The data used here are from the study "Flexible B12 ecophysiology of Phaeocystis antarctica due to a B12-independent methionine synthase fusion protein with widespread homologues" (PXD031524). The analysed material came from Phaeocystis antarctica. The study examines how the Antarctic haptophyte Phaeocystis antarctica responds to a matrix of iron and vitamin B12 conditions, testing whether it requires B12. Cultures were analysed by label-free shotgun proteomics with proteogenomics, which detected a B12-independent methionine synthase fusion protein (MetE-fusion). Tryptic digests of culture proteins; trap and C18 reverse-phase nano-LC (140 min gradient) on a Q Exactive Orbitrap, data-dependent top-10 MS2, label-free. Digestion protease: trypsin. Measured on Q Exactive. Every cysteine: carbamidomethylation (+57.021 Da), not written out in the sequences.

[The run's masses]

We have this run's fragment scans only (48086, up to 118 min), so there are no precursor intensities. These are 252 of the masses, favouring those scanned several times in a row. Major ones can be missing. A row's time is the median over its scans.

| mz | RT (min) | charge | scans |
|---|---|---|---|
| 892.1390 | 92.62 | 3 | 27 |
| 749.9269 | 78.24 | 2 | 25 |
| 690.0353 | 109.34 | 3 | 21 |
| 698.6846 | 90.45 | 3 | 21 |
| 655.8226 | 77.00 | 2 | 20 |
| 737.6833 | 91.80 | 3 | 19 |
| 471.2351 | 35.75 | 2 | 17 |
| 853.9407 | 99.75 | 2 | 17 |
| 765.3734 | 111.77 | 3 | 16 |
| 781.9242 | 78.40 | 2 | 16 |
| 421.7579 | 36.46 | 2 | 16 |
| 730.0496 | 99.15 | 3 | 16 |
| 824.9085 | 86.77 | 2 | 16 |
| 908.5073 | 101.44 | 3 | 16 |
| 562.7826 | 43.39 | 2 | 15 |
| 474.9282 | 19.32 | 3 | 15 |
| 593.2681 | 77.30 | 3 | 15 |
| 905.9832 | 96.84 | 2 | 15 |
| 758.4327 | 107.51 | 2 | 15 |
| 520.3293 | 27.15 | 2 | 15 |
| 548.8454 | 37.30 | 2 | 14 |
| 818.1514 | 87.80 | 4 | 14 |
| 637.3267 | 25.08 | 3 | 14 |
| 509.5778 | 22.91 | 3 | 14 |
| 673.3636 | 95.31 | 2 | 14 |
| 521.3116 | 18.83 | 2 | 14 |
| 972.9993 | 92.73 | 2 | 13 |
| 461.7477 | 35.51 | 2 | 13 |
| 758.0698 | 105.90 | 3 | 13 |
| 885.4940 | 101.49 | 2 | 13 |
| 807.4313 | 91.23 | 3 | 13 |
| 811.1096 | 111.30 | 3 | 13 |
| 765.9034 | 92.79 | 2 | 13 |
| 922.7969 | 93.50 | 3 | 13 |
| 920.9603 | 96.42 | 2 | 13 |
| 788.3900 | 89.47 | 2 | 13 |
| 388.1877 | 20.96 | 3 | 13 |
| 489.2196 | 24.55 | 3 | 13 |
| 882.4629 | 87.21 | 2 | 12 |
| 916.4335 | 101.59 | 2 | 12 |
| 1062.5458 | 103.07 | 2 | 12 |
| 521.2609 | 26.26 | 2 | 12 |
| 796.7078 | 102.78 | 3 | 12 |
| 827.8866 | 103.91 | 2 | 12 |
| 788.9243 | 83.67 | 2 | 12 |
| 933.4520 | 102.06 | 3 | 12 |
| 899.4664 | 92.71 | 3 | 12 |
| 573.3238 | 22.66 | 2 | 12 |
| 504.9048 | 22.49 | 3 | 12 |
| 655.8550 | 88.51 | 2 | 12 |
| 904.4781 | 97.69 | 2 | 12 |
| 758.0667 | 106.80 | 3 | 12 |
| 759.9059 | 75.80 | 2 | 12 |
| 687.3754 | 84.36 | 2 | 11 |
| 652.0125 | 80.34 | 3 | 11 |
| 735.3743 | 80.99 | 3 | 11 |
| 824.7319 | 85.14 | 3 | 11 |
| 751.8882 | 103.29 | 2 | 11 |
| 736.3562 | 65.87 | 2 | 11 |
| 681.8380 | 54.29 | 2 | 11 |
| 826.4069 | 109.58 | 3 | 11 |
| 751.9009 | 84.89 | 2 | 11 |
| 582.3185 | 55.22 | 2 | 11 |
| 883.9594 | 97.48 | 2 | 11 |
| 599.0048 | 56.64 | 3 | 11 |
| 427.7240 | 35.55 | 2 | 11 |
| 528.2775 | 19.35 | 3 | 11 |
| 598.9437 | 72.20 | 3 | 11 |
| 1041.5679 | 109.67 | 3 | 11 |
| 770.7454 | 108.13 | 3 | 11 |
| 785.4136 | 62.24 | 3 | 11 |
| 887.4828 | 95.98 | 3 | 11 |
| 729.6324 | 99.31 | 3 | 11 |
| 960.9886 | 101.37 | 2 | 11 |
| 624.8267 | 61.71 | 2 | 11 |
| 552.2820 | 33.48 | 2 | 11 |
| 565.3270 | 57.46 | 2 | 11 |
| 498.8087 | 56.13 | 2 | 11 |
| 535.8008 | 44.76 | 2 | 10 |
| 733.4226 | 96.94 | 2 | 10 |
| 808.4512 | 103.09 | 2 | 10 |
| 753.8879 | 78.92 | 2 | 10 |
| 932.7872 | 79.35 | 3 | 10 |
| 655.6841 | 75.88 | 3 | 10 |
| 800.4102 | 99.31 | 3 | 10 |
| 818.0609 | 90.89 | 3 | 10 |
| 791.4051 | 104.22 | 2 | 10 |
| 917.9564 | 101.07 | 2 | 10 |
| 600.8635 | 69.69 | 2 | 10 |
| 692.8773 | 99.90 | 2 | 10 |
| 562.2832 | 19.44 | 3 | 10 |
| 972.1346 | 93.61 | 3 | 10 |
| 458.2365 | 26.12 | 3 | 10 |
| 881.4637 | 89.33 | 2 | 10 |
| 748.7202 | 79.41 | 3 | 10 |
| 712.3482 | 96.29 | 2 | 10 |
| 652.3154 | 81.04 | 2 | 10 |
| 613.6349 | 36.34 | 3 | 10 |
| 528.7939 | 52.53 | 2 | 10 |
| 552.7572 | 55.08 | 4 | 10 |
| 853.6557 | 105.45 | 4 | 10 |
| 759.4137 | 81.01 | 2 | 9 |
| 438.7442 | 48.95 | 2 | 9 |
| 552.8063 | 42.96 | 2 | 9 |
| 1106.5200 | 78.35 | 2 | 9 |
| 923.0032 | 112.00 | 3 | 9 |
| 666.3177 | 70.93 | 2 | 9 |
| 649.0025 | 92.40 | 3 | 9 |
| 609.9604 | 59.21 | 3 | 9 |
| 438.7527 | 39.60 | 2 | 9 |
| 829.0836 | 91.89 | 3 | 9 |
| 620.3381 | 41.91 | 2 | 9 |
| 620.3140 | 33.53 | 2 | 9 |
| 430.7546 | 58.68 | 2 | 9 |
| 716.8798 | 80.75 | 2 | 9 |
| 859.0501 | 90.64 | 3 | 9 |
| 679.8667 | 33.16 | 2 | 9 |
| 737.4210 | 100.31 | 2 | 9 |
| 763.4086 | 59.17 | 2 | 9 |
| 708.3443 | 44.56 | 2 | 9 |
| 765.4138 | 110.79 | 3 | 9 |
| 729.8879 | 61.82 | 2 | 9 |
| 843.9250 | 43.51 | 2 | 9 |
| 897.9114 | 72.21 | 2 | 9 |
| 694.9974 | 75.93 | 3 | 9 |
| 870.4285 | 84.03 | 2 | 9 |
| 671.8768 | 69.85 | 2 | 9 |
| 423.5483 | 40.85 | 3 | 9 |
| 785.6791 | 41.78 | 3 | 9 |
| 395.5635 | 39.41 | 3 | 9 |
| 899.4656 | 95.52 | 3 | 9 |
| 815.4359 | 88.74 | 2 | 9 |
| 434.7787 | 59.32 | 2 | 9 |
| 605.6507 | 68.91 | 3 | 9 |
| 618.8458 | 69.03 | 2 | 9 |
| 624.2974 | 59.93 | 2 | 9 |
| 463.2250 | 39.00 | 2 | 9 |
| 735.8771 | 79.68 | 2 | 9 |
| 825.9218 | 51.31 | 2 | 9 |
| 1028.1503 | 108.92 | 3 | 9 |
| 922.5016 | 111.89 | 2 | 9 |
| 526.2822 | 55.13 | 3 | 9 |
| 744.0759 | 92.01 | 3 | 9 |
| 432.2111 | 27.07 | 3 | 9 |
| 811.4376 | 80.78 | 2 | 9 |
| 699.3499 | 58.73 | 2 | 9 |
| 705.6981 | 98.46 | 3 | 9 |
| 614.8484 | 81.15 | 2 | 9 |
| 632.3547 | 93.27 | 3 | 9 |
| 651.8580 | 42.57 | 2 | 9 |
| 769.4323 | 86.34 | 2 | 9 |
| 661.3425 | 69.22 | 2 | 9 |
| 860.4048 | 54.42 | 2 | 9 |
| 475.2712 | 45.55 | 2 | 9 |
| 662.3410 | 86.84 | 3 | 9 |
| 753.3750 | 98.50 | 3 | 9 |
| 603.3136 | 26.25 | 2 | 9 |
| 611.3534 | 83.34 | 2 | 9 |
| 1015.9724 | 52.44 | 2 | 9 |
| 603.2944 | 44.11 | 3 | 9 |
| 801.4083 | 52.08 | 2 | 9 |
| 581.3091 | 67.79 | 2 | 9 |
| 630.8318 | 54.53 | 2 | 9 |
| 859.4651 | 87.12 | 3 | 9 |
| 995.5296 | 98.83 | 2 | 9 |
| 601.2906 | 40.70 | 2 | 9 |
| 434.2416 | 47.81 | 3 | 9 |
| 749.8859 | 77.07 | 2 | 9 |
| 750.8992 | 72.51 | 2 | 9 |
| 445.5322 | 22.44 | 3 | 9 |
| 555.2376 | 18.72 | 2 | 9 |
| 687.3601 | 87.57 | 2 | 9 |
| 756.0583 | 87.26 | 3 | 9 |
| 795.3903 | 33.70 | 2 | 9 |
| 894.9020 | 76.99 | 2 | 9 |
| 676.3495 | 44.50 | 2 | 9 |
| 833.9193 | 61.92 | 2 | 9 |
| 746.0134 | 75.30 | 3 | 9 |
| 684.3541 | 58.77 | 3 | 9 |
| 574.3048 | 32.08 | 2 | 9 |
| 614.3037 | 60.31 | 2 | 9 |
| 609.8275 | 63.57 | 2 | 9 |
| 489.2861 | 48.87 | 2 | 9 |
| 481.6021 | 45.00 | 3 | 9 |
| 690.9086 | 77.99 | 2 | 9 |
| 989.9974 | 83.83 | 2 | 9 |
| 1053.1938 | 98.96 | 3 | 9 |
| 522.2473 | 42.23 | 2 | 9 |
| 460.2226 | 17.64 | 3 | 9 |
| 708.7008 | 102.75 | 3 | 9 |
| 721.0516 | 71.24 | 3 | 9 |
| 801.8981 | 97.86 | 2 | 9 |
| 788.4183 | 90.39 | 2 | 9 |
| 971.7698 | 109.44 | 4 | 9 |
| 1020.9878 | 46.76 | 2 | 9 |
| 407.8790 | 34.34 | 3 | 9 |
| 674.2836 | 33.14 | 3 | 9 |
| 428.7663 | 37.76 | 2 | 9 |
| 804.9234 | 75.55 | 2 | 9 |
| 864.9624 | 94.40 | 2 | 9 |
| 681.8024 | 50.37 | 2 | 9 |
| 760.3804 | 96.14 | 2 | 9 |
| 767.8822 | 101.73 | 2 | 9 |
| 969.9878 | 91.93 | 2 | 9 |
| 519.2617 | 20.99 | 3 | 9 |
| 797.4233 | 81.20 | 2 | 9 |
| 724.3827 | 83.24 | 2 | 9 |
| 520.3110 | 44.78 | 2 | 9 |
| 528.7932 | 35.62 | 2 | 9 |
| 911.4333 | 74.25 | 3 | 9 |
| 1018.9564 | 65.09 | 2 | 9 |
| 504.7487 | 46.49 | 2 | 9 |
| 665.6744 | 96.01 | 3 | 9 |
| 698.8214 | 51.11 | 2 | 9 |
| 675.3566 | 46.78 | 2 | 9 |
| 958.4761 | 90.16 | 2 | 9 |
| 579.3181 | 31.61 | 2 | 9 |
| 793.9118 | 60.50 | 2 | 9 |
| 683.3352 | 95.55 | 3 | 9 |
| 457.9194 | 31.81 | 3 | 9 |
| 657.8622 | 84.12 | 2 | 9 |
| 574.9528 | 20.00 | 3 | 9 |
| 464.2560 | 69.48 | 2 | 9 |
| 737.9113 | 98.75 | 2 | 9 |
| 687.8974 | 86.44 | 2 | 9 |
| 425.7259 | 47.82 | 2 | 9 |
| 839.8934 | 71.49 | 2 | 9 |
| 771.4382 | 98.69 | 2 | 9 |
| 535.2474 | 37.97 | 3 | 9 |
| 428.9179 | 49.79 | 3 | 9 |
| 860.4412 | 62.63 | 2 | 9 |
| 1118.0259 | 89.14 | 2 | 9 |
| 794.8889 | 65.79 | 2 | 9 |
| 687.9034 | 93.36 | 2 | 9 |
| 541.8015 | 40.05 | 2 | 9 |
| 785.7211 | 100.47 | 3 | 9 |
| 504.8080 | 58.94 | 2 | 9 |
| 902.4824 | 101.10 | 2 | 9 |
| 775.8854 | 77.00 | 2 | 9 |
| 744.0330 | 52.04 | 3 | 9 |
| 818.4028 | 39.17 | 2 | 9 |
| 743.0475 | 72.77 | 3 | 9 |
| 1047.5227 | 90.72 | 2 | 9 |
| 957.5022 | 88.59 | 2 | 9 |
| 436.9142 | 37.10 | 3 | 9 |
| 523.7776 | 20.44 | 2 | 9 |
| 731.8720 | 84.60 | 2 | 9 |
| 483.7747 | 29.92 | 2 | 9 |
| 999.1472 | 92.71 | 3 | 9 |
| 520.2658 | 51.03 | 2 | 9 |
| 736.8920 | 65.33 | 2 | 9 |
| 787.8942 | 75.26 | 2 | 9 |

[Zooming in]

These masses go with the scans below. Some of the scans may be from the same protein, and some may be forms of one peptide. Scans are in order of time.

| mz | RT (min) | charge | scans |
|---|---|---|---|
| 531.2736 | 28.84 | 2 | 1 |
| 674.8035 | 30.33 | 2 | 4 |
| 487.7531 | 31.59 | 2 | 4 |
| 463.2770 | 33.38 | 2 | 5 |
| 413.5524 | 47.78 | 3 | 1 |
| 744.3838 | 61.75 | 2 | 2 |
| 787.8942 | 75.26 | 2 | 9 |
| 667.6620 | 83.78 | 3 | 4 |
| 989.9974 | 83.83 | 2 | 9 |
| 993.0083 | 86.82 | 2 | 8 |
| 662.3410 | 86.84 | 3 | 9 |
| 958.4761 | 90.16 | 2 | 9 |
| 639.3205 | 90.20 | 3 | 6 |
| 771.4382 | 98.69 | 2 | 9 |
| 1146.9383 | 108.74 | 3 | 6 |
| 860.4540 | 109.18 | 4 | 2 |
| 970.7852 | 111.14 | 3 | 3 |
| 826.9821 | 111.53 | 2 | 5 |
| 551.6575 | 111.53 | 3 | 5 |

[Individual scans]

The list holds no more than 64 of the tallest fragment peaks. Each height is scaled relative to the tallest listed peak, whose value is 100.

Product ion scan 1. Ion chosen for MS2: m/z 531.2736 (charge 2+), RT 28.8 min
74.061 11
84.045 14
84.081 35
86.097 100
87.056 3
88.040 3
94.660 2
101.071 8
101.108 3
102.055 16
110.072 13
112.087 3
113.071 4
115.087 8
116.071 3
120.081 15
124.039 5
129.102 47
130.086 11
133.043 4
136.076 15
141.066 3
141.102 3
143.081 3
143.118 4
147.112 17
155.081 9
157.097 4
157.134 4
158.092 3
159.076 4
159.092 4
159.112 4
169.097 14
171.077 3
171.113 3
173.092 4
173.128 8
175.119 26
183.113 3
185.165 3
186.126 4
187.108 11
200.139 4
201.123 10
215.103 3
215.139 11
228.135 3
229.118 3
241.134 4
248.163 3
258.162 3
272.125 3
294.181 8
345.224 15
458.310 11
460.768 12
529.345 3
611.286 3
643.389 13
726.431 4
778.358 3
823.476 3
Interpretation: VDGM(ox)NALAVR
Estimated confidence: 0.99
Fragment ions:
  86.097 Imm-L/I
  87.056 Imm-N
  88.040 Imm-D
  112.087 Imm-R-NH3
  158.092 y1-NH3
  175.119 y1
  187.108 a2
  215.103 b2
  272.125 b3
  345.224 y3
  458.310 y4
  529.345 y5
  643.389 y6
  726.431 y7-CH4SO

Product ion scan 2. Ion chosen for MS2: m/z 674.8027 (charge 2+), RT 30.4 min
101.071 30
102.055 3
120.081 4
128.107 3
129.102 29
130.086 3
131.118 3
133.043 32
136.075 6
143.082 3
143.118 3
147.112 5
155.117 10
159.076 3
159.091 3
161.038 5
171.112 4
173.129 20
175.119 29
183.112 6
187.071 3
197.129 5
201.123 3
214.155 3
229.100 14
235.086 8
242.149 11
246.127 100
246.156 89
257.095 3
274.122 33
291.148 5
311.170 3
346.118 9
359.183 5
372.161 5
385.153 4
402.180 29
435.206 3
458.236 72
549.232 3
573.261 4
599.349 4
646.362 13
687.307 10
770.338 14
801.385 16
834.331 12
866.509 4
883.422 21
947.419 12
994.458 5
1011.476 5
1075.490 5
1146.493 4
Interpretation: CLQLM(ox)NDPDAR
Estimated confidence: 0.99
Fragment ions:
  101.071 Imm-Q
  133.043 a1
  159.076 DA-CO internal
  175.119 y1
  187.071 DA internal
  214.155 LQ-CO internal
  242.149 LQ internal
  246.127 a2
  246.156 y2
  274.122 b2
  385.153 b3-NH3
  402.180 b3
  458.236 y4
  573.261 y5
  687.307 y6
  770.338 y7-CH4SO
  834.331 y7
  883.422 y8-CH4SO
  947.419 y8
  1075.490 y9

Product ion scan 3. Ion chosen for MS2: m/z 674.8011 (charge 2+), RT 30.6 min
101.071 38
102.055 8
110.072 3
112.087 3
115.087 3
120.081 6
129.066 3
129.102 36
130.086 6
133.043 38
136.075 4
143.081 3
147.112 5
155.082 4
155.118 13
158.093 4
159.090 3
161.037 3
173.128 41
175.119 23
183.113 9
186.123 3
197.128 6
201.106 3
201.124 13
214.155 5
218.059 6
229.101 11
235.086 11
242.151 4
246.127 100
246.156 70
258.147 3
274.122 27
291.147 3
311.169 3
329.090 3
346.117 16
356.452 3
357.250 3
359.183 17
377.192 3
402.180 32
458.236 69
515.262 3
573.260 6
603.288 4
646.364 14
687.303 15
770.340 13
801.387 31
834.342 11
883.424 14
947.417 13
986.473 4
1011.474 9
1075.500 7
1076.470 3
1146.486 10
The same precursor as scan 2 and at about the same time. The peaks in common include that scan's b3, y1, y2, y4, y5, y6, y7 and y8.
Interpretation: CLQLM(ox)NDPDAR
Estimated confidence: 0.99
Fragment ions:
  101.071 Imm-Q
  112.087 Imm-R-NH3
  133.043 a1
  158.093 y1-NH3
  175.119 y1
  214.155 LQ-CO internal
  242.151 LQ internal
  246.127 a2
  246.156 y2
  274.122 b2
  402.180 b3
  458.236 y4
  515.262 b4
  573.260 y5
  687.303 y6
  770.340 y7-CH4SO
  834.342 y7
  883.424 y8-CH4SO
  947.417 y8

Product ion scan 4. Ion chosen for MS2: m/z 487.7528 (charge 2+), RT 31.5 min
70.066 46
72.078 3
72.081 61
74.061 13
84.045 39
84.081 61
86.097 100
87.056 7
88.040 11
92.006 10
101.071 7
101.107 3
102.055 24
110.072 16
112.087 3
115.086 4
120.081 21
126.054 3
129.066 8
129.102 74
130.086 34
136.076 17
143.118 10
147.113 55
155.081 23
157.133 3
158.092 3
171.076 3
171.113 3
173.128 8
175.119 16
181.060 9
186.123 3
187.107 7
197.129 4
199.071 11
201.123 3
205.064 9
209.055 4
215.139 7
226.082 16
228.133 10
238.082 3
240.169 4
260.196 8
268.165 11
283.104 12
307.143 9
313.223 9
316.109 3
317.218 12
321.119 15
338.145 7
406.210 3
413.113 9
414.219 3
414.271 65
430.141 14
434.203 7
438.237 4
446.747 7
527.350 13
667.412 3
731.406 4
Interpretation: ENGM(ox)IPGIK
Estimated confidence: 0.99
Fragment ions:
  70.066 Imm-P
  84.045 Imm-E-H2O
  84.081 Imm-K-NH3
  86.097 Imm-L/I
  87.056 Imm-N
  101.107 Imm-K
  102.055 a1
  129.102 y1-H2O
  130.086 y1-NH3
  143.118 GI-CO internal
  147.113 y1
  155.081 PG internal
  171.113 GI internal
  205.064 GM(ox) internal
  226.082 b2-H2O
  260.196 y2
  268.165 IPG internal
  283.104 b3-H2O
  317.218 y3
  414.271 y4
  430.141 b4-H2O
  527.350 y5
  667.412 y7-CH4SO
  731.406 y7

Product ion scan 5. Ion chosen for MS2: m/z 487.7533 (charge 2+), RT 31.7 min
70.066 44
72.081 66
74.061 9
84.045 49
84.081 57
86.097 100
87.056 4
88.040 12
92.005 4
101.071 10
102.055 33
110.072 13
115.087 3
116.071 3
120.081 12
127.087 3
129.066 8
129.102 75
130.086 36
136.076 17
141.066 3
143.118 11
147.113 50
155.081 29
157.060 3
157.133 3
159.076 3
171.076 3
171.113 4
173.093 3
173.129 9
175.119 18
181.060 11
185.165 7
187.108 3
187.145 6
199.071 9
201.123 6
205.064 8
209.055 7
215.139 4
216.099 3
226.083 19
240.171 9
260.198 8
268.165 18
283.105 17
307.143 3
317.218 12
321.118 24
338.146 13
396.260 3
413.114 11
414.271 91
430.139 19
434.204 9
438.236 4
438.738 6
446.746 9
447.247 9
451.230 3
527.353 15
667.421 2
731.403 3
Same precursor as scan 4 and at about the same time. Recurring here: that scan's y1, y2, y3, y4 and y5.
Interpretation: ENGM(ox)IPGIK
Estimated confidence: 0.99
Fragment ions:
  70.066 Imm-P
  84.045 Imm-E-H2O
  84.081 Imm-K-NH3
  86.097 Imm-L/I
  87.056 Imm-N
  102.055 a1
  127.087 PG-CO internal
  129.102 y1-H2O
  130.086 y1-NH3
  143.118 GI-CO internal
  147.113 y1
  155.081 PG internal
  171.113 GI internal
  205.064 GM(ox) internal
  216.099 a2
  226.083 b2-H2O
  260.198 y2
  268.165 IPG internal
  283.105 b3-H2O
  317.218 y3
  396.260 y4-H2O
  414.271 y4
  430.139 b4-H2O
  527.353 y5

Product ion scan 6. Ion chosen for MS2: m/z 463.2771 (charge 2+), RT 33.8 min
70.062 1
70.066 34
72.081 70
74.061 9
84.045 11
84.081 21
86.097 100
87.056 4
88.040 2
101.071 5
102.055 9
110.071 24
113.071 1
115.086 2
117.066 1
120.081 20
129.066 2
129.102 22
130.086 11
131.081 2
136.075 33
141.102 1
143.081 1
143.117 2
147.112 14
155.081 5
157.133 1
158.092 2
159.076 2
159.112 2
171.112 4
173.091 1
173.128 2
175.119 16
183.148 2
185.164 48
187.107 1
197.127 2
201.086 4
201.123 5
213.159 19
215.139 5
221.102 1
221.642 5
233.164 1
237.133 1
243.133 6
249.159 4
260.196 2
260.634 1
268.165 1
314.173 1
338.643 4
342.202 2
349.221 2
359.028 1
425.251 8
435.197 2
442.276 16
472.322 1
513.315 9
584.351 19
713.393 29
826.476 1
Interpretation: VLEAAPGIR
Estimated confidence: 0.99
Fragment ions:
  70.066 Imm-P
  72.081 Imm-V
  84.045 Imm-E-H2O
  86.097 Imm-L/I
  102.055 Imm-E
  115.086 AA-CO internal
  143.081 AA internal
  143.117 GI-CO internal
  155.081 PG internal
  158.092 y1-NH3
  171.112 GI internal
  173.091 EA-CO internal
  175.119 y1
  185.164 a2
  201.086 EA internal
  213.159 b2
  215.139 LE-CO internal
  221.642 y4++
  243.133 LE internal
  268.165 PGI internal
  314.173 LEA internal
  342.202 b3
  425.251 y4-NH3
  442.276 y4
  513.315 y5
  584.351 y6
  713.393 y7
  826.476 y8

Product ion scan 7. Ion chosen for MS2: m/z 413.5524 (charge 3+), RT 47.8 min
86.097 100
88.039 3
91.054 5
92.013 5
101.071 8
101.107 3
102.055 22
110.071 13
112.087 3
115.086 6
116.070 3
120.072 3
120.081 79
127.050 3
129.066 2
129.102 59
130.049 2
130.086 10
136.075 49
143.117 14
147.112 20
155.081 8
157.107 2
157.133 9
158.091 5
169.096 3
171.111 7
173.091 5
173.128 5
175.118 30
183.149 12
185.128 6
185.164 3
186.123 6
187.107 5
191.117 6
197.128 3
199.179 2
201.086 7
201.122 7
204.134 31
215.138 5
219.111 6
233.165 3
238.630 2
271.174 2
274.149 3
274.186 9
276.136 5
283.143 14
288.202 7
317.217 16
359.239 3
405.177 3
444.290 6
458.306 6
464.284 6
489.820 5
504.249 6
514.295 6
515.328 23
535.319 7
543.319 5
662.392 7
Interpretation: M(ox)KEVAEAFLGK
Estimated confidence: 0.99
Fragment ions:
  86.097 Imm-L/I
  101.107 Imm-K
  102.055 Imm-E
  120.081 Imm-F
  129.102 y1-H2O
  130.086 y1-NH3
  147.112 y1
  186.123 y2-H2O
  187.107 y2-NH3
  204.134 y2
  276.136 b2
  317.217 y3
  405.177 b3
  464.284 y4
  504.249 b4
  535.319 y5

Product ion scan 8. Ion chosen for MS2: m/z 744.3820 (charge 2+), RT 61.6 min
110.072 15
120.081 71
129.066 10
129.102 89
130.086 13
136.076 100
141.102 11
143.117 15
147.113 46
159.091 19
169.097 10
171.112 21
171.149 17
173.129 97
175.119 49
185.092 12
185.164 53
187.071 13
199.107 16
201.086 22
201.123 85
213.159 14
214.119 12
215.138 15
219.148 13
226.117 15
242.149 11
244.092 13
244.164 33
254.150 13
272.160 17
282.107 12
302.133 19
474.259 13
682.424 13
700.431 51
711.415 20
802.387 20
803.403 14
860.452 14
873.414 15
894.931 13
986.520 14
Interpretation: TVAETLAAAADETPK
Estimated confidence: 0.99
Fragment ions:
  129.102 y1-H2O
  130.086 y1-NH3
  147.113 y1
  173.129 a2
  201.123 b2
  214.119 AAA internal
  244.164 y2
  254.150 b3-H2O
  272.160 b3
  302.133 AET internal
  474.259 y4
  802.387 y8
  873.414 y9
  986.520 y10

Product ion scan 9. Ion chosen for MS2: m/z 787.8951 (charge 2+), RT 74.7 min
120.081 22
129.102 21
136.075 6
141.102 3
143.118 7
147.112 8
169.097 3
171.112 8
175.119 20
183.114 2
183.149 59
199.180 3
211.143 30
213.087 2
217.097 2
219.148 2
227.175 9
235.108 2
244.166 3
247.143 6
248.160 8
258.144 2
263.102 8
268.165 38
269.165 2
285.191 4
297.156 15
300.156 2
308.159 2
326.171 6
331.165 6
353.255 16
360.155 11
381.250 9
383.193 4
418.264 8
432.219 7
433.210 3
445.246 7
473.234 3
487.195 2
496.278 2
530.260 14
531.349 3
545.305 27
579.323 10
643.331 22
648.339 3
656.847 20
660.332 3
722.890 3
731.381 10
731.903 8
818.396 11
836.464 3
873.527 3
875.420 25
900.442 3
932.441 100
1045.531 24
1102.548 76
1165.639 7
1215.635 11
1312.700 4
Interpretation: FDPLGLGGSADLQER
Estimated confidence: 0.99
Fragment ions:
  120.081 Imm-F
  143.118 LG-CO internal
  171.112 LG internal
  175.119 y1
  183.149 PL-CO internal
  211.143 PL internal
  213.087 DP internal
  235.108 a2
  263.102 b2
  268.165 PLG internal
  300.156 ADL internal
  326.171 DPL internal
  360.155 b3
  381.250 PLGL internal
  383.193 DPLG internal
  432.219 y3
  445.246 a4
  473.234 b4
  530.260 b5
  545.305 y4
  648.339 y13-NH3++
  656.847 y13++
  660.332 y5
  818.396 y7
  875.420 y8
  932.441 y9
  1045.531 y10
  1102.548 y11
  1215.635 y12

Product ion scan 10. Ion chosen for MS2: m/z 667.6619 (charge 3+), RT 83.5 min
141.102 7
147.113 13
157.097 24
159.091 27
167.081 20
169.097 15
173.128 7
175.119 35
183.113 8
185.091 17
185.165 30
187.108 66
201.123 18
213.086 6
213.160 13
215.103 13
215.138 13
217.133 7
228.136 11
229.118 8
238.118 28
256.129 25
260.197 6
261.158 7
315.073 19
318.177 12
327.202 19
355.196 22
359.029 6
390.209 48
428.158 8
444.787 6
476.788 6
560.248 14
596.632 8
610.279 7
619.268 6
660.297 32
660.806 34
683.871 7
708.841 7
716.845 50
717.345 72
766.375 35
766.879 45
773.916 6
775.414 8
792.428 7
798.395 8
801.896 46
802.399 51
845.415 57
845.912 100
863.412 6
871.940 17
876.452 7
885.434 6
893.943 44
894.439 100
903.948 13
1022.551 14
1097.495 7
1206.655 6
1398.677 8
Interpretation: DVPSAVITVPAYFNDSQR with a sodium ion in place of a proton (+21.982 Da); the site is not settled
Estimated confidence: 0.90
Fragment ions:
  175.119 y1
  187.108 a2
  215.103 b2
  238.118 PSA-H2O internal
  256.129 PSA internal
  355.196 VPSA internal
  390.209 y3
  560.248 y9++
  660.297 y11++
  716.845 y12++
  717.345 y12++ 13C
  766.375 y13++
  766.879 y13++ 13C
  801.896 y14++
  802.399 y14++ 13C
  845.415 y15++
  845.912 y15++ 13C
  885.434 y16-NH3++
  893.943 y16++

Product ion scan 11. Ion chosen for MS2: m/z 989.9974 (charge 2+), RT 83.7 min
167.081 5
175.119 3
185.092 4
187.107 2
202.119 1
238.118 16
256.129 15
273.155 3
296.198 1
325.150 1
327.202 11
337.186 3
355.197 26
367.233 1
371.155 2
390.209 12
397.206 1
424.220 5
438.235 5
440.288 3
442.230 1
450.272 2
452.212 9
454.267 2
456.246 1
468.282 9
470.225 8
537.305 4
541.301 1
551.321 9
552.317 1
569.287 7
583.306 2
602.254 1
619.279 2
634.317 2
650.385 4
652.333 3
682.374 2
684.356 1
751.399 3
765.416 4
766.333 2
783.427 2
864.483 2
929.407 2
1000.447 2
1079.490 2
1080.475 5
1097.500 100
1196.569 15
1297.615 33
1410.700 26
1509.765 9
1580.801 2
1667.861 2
Interpretation: DVPSAVITVPAYFNDSQR
Estimated confidence: 0.99
Fragment ions:
  167.081 PS-H2O internal
  175.119 y1
  185.092 PS internal
  187.107 a2
  238.118 PSA-H2O internal
  256.129 PSA internal
  355.197 VPSA internal
  390.209 y3
  442.230 a5
  452.212 b5-H2O
  468.282 PSAVI internal
  470.225 b5
  541.301 a6
  569.287 b6
  602.254 y5-NH3
  619.279 y5
  682.374 b7
  765.416 b8-H2O
  783.427 b8
  864.483 b9-H2O
  929.407 y7
  1000.447 y8
  1079.490 y9-H2O
  1080.475 y9-NH3
  1097.500 y9
  1196.569 y10
  1297.615 y11
  1410.700 y12
  1509.765 y13
  1580.801 y14

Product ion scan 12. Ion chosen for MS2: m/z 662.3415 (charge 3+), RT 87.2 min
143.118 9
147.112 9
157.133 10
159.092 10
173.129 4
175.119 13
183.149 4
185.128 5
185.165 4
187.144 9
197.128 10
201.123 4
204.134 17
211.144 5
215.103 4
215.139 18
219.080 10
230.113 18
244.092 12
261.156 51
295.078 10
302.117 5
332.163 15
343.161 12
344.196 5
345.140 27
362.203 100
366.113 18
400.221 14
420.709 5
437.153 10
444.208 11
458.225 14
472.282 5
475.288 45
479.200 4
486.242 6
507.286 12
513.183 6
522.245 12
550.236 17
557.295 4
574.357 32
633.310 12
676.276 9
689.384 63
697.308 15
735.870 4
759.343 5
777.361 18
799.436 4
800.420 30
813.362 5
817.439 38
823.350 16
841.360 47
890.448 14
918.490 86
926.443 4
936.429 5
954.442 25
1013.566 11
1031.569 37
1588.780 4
Interpretation: LAM(ox)M(ox)AFSGILTQDVITGGK
Estimated confidence: 0.99
Fragment ions:
  147.112 y1
  157.133 a2
  185.128 b2
  187.144 LT-CO internal
  197.128 LT-H2O internal
  204.134 y2
  215.103 DV internal
  215.139 LT internal
  219.080 AM(ox) internal
  230.113 TQ internal
  244.092 QD internal
  261.156 y3
  295.078 M(ox)M(ox) internal
  332.163 b3
  343.161 QDV internal
  344.196 y4-H2O
  345.140 TQD internal
  362.203 y4
  366.113 AM(ox)M(ox) internal
  400.221 y8-H2O++
  437.153 AM(ox)M(ox)A internal
  444.208 TQDV internal
  458.225 LTQD internal
  475.288 y5
  479.200 b4
  507.286 y10-H2O++
  513.183 M(ox)M(ox)AF internal
  522.245 a5
  550.236 b5
  574.357 y6
  633.310 b6-CH4SO
  689.384 y7
  697.308 b6
  777.361 b8-CH4SO
  799.436 y8-H2O
  800.420 y8-NH3
  813.362 a8
  817.439 y8
  823.350 b8-H2O
  841.360 b8
  890.448 b9-CH4SO
  918.490 y9
  926.443 a9
  936.429 b9-H2O
  954.442 b9
  1013.566 y10-H2O
  1031.569 y10

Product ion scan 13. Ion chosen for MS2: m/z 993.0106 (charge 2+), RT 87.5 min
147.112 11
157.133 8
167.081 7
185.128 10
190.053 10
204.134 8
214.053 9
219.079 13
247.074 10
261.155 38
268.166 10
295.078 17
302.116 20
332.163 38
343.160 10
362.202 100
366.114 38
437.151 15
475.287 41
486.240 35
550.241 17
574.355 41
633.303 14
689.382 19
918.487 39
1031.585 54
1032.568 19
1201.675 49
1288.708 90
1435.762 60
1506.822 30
The same neutral mass as scan 12, at another charge and at about the same time. Recurring here: scan 12's y1, y2, y3, y4, y5, y6, y7 and y9.
Interpretation: LAM(ox)M(ox)AFSGILTQDVITGGK
Estimated confidence: 0.99
Fragment ions:
  147.112 y1
  157.133 a2
  185.128 b2
  204.134 y2
  219.079 AM(ox) internal
  261.155 y3
  268.166 b3-CH4SO
  295.078 M(ox)M(ox) internal
  332.163 b3
  343.160 QDV internal
  362.202 y4
  366.114 AM(ox)M(ox) internal
  437.151 AM(ox)M(ox)A internal
  475.287 y5
  486.240 b5-CH4SO
  550.241 b5
  574.355 y6
  633.303 b6-CH4SO
  689.382 y7
  918.487 y9
  1201.675 y12
  1288.708 y13
  1506.822 y15

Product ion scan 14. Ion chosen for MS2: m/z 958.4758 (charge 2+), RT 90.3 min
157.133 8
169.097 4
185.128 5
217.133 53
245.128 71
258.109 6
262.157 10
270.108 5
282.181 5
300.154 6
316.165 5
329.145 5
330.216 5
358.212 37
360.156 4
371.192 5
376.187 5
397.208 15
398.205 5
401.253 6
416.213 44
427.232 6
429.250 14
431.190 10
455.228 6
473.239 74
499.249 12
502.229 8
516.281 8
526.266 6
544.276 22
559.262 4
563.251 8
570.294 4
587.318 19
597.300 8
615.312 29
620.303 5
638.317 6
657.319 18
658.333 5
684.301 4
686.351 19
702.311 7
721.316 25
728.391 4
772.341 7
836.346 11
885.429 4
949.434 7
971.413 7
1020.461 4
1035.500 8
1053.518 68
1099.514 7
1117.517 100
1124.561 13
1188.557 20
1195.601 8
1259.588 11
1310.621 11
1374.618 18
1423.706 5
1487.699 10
Interpretation: AIPFLDAAPALDGTM(ox)PGDK
Estimated confidence: 0.99
Fragment ions:
  157.133 a2
  185.128 b2
  258.109 DAA internal
  270.108 PGD internal
  282.181 b3
  300.154 LDA internal
  358.212 IPF internal
  371.192 LDAA internal
  376.187 FLD internal
  397.208 PALD internal
  398.205 y4-H2O
  401.253 a4
  416.213 y4
  429.250 b4
  473.239 PFLD internal
  499.249 y5-CH4SO
  502.229 y10-NH3++
  544.276 PFLDA internal
  559.262 y11++
  563.251 y5
  615.312 PFLDAA internal
  657.319 y7-CH4SO
  721.316 y7
  728.391 b7
  772.341 y8-CH4SO
  836.346 y8
  885.429 y9-CH4SO
  949.434 y9
  1020.461 y10
  1053.518 y11-CH4SO
  1099.514 y11-H2O
  1117.517 y11
  1124.561 y12-CH4SO
  1188.557 y12
  1195.601 y13-CH4SO
  1259.588 y13
  1310.621 y14-CH4SO
  1374.618 y14
  1423.706 y15-CH4SO
  1487.699 y15

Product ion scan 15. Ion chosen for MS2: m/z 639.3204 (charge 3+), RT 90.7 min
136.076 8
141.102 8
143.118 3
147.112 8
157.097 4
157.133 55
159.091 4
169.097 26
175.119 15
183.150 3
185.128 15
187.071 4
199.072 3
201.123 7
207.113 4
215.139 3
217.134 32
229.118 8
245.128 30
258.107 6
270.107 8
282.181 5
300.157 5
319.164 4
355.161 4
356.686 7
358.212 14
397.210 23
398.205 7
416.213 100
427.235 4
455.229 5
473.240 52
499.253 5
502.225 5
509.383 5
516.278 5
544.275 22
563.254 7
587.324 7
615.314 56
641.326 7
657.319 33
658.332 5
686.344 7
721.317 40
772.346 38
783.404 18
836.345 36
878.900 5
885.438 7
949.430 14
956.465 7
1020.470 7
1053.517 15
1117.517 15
The same neutral mass as scan 14, in a different charge state and at about the same time. Recurring here: that scan's b3, y4, y5, y7, y8, y9, y10 and y11.
Interpretation: AIPFLDAAPALDGTM(ox)PGDK
Estimated confidence: 0.99
Fragment ions:
  147.112 y1
  157.133 a2
  185.128 b2
  258.107 DAA internal
  270.107 PGD internal
  282.181 b3
  300.157 LDA internal
  319.164 y3
  355.161 DAAP internal
  358.212 IPF internal
  397.210 PALD internal
  398.205 y4-H2O
  416.213 y4
  473.240 PFLD internal
  499.253 y5-CH4SO
  502.225 y10-NH3++
  544.275 PFLDA internal
  563.254 y5
  615.314 PFLDAA internal
  657.319 y7-CH4SO
  721.317 y7
  772.346 y8-CH4SO
  836.345 y8
  949.430 y9
  956.465 y10-CH4SO
  1020.470 y10
  1053.517 y11-CH4SO
  1117.517 y11

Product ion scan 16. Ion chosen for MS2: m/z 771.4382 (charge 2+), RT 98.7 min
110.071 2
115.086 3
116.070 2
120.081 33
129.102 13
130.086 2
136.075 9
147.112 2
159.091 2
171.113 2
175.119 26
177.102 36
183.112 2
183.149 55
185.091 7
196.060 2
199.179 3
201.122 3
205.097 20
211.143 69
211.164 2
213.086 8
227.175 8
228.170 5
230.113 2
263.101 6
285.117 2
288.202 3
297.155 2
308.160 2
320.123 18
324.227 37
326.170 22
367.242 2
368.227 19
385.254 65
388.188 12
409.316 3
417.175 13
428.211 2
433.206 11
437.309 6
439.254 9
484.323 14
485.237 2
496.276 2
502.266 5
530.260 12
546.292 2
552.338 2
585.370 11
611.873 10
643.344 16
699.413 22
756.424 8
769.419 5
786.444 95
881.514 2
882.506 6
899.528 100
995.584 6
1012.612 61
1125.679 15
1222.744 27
Interpretation: GFDPLLLSNTVPLR
Estimated confidence: 0.99
Fragment ions:
  120.081 Imm-F
  175.119 y1
  177.102 a2
  183.112 LS-H2O internal
  183.149 PL-CO internal
  185.091 DP-CO internal
  199.179 LL-CO internal
  201.122 LS internal
  205.097 b2
  211.143 PL internal
  213.086 DP internal
  227.175 LL internal
  263.101 FD internal
  288.202 y2
  320.123 b3
  324.227 PLL internal
  326.170 DPL internal
  367.242 y3-H2O
  368.227 y3-NH3
  385.254 y3
  417.175 b4
  437.309 PLLL internal
  439.254 DPLL internal
  484.323 y4
  502.266 a5
  530.260 b5
  585.370 y5
  611.873 y11++
  643.344 b6
  699.413 y6
  756.424 b7
  769.419 y7-NH3
  786.444 y7
  881.514 y8-H2O
  882.506 y8-NH3
  899.528 y8
  995.584 y9-NH3
  1012.612 y9
  1222.744 y11

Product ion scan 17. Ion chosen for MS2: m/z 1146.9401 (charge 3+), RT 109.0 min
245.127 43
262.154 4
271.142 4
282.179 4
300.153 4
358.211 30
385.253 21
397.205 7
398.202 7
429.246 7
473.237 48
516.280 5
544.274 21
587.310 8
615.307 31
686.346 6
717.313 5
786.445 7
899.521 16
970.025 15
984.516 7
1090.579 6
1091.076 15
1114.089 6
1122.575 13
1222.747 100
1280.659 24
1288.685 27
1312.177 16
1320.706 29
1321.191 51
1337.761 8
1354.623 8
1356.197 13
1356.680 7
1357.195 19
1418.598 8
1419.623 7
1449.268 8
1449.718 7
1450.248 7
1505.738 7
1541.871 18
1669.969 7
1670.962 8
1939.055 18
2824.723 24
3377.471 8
Relative to scan 15, this peptide measures about 1522.86 Da heavier. The peaks in common include scan 15's b3. Shifted by that mass: scan 15's y1 to 1669.969 (y15 here), y4 to 1939.055 (y18 here).
Interpretation: AIPFLDAAPALDGTM(ox)PGDKGFDPLLLSNTVPLR
Estimated confidence: 0.90
Fragment ions:
  282.179 b3
  300.153 LDA internal
  358.211 IPF internal
  385.253 y3
  397.205 PALD internal
  398.202 PGDK internal
  429.246 b4
  473.237 PFLD internal
  544.274 PFLDA internal
  615.307 PFLDAA internal
  786.445 y7
  899.521 y8
  970.025 y18++
  1090.579 y21-CH4SO++
  1091.076 y21-CH4SO++ 13C
  1114.089 y21-NH3++
  1122.575 y21++
  1222.747 y11
  1288.685 y25-CH4SO++
  1312.177 y25-NH3++
  1320.706 y25++
  1337.761 y12
  1356.197 y26++
  1449.268 y28++
  1541.871 y14
  1669.969 y15
  1670.962 y15 13C
  1939.055 y18

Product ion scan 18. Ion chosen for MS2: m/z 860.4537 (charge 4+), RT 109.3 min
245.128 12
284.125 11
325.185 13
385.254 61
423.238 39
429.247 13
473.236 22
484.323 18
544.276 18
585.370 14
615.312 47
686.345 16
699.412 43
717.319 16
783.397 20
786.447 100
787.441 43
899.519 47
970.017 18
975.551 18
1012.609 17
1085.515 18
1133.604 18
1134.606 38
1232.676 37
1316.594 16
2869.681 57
The same neutral mass as scan 17, in a different charge state and at about the same time. Recurring here: that scan's b4, y3, y7 and y8.
Interpretation: AIPFLDAAPALDGTM(ox)PGDKGFDPLLLSNTVPLR
Estimated confidence: 0.90
Fragment ions:
  245.128 PF internal
  385.254 y3
  429.247 b4
  473.236 PFLD internal
  484.323 y4
  544.276 PFLDA internal
  585.370 y5
  615.312 PFLDAA internal
  699.412 y6
  786.447 y7
  899.519 y8
  1012.609 y9

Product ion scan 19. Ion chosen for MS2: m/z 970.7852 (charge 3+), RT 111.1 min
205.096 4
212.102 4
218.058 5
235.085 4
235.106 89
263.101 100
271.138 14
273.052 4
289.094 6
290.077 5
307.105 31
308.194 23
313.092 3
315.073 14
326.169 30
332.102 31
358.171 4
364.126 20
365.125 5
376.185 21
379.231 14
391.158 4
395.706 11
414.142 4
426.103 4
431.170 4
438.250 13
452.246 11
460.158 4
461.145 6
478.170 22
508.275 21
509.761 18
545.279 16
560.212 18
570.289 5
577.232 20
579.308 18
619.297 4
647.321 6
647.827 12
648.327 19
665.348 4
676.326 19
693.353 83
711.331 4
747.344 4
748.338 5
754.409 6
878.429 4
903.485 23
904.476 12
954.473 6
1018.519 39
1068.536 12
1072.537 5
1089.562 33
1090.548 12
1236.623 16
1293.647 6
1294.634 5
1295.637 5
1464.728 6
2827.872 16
Interpretation: DFIPPLAEANPIDAFGFCSTGIVNGCQ
Estimated confidence: 0.90
Fragment ions:
  235.106 a2
  263.101 b2
  271.138 VNG internal
  289.094 y2-H2O
  290.077 y2-NH3
  307.105 y2
  308.194 IPP internal
  326.169 PID internal
  332.102 NGC internal
  358.171 b3-H2O
  364.126 y3
  365.125 GFC internal
  376.185 b3
  379.231 PPLA internal
  391.158 DAFG internal
  431.170 VNGC internal
  460.158 y4-H2O
  461.145 y4-NH3
  478.170 y4
  508.275 PPLAE internal
  560.212 y5-NH3
  570.289 b5
  577.232 y5
  579.308 PPLAEA internal
  747.344 y7
  754.409 b7
  1068.536 b10
  1464.728 b14

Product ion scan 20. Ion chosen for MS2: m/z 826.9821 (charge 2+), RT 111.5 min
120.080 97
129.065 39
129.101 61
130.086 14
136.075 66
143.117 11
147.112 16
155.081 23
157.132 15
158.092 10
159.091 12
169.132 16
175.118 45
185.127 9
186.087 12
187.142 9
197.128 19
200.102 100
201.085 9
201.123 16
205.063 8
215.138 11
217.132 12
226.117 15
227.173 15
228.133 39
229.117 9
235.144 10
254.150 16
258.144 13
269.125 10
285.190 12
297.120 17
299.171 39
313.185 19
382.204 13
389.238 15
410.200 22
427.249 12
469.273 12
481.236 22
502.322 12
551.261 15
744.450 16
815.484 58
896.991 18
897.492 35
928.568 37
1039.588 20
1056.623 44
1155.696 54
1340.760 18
Interpretation: GAALNAVQIAELLLEK
Estimated confidence: 0.99
Fragment ions:
  129.065 b2
  129.101 y1-H2O
  130.086 y1-NH3
  147.112 y1
  157.132 AL-CO internal
  158.092 NA-CO internal
  185.127 AL internal
  186.087 NA internal
  200.102 b3
  201.085 AE internal
  227.173 LL internal
  228.133 LN internal
  258.144 y2-H2O
  285.190 a4
  299.171 ALN internal
  313.185 b4
  389.238 y3
  410.200 b5-NH3
  481.236 b6-NH3
  502.322 y4
  744.450 y6
  815.484 y7
  928.568 y8
  1039.588 y9-NH3
  1056.623 y9
  1155.696 y10
  1340.760 y12

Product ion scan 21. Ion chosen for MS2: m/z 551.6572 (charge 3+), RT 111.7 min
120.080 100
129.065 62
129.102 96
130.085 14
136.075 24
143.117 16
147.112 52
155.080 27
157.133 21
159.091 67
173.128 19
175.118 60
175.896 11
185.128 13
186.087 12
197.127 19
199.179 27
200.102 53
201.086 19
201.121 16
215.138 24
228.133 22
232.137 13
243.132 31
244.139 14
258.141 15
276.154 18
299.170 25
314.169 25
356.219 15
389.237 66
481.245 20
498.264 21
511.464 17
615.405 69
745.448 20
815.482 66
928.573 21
The same neutral mass as scan 20, at another charge and at about the same time. The peaks in common include that scan's b2, b3, y1, y3, y7 and y8.
Interpretation: GAALNAVQIAELLLEK
Estimated confidence: 0.99
Fragment ions:
  129.065 b2
  129.102 y1-H2O
  130.085 y1-NH3
  147.112 y1
  200.102 b3
  258.141 y2-H2O
  276.154 y2
  299.170 ALN internal
  314.169 IAE internal
  356.219 ELL internal
  389.237 y3
  498.264 b6
  615.405 y5
  815.482 y7
  928.573 y8

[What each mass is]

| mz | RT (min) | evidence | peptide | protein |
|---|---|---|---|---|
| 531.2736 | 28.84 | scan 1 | VDGM(ox)NALAVR | Pyruvate dehydrogenase E1 component subunit alpha (A0A7S0NG95) |
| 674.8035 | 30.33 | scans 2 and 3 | CLQLM(ox)NDPDAR | Uncharacterized protein (A0A7S0EXK0) |
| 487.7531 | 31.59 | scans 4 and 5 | ENGM(ox)IPGIK | fructose-bisphosphate aldolase (A0A7S0EM56) |
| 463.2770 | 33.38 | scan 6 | VLEAAPGIR | Semialdehyde dehydrogenase dimerisation domain-containing protein (A0A6T7TWS6) |
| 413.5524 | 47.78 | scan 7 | M(ox)KEVAEAFLGK | Heat shock protein 70 (A0A7S0HJD5) |
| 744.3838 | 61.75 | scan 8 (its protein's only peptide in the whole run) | TVAETLAAAADETPK | W2 domain-containing protein (A0A7S0I684) (rests on one peptide) |
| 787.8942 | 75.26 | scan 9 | FDPLGLGGSADLQER | Uncharacterized protein (A0A7S0EXK0) |
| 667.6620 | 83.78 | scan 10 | DVPSAVITVPAYFNDSQR + a sodium ion in place of a proton (+21.982 Da) (site open) | Heat shock protein 70 (A0A7S0HJD5) |
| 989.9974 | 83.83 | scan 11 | DVPSAVITVPAYFNDSQR | Heat shock protein 70 (A0A7S0HJD5) |
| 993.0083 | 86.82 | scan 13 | LAM(ox)M(ox)AFSGILTQDVITGGK | Uncharacterized protein (A0A7S0EXK0) |
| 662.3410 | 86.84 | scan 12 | LAM(ox)M(ox)AFSGILTQDVITGGK | Uncharacterized protein (A0A7S0EXK0) |
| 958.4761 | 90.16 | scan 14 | AIPFLDAAPALDGTM(ox)PGDK | Uncharacterized protein (A0A7S0EXK0) |
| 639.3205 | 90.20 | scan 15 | AIPFLDAAPALDGTM(ox)PGDK | Uncharacterized protein (A0A7S0EXK0) |
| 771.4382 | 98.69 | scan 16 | GFDPLLLSNTVPLR | Uncharacterized protein (A0A7S0EXK0) |
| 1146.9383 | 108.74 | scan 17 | AIPFLDAAPALDGTM(ox)PGDKGFDPLLLSNTVPLR | Uncharacterized protein (A0A7S0EXK0) |
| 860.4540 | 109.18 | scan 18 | AIPFLDAAPALDGTM(ox)PGDKGFDPLLLSNTVPLR | Uncharacterized protein (A0A7S0EXK0) |
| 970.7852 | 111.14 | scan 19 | DFIPPLAEANPIDAFGFCSTGIVNGCQ | Uncharacterized protein (A0A7S0EXK0) |
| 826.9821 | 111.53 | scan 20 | GAALNAVQIAELLLEK | Semialdehyde dehydrogenase dimerisation domain-containing protein (A0A6T7TWS6) |
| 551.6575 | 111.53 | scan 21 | GAALNAVQIAELLLEK | Semialdehyde dehydrogenase dimerisation domain-containing protein (A0A6T7TWS6) |

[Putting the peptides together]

- Scans 2, 3, 9, 12, 13, 14, 15, 16, 17, 18 and 19: 7 peptides of Uncharacterized protein (PANT1444_LOCUS13076, A0A7S0EXK0). These scans cover residues 46-78, 147-157, 164-178, 185-203 and 214-240 of its 240 residues.
- Scans 6, 20 and 21: 2 peptides of Semialdehyde dehydrogenase dimerisation domain-containing protein (PANT1444_LOCUS19412, A0A6T7TWS6). These scans cover residues 37-45 and 107-122 of its 122 residues.
- Scans 7, 10 and 11: 2 peptides of Heat shock protein 70 (PANT1444_LOCUS8552, A0A7S0HJD5). These scans cover residues 76-104 of its 128 residues.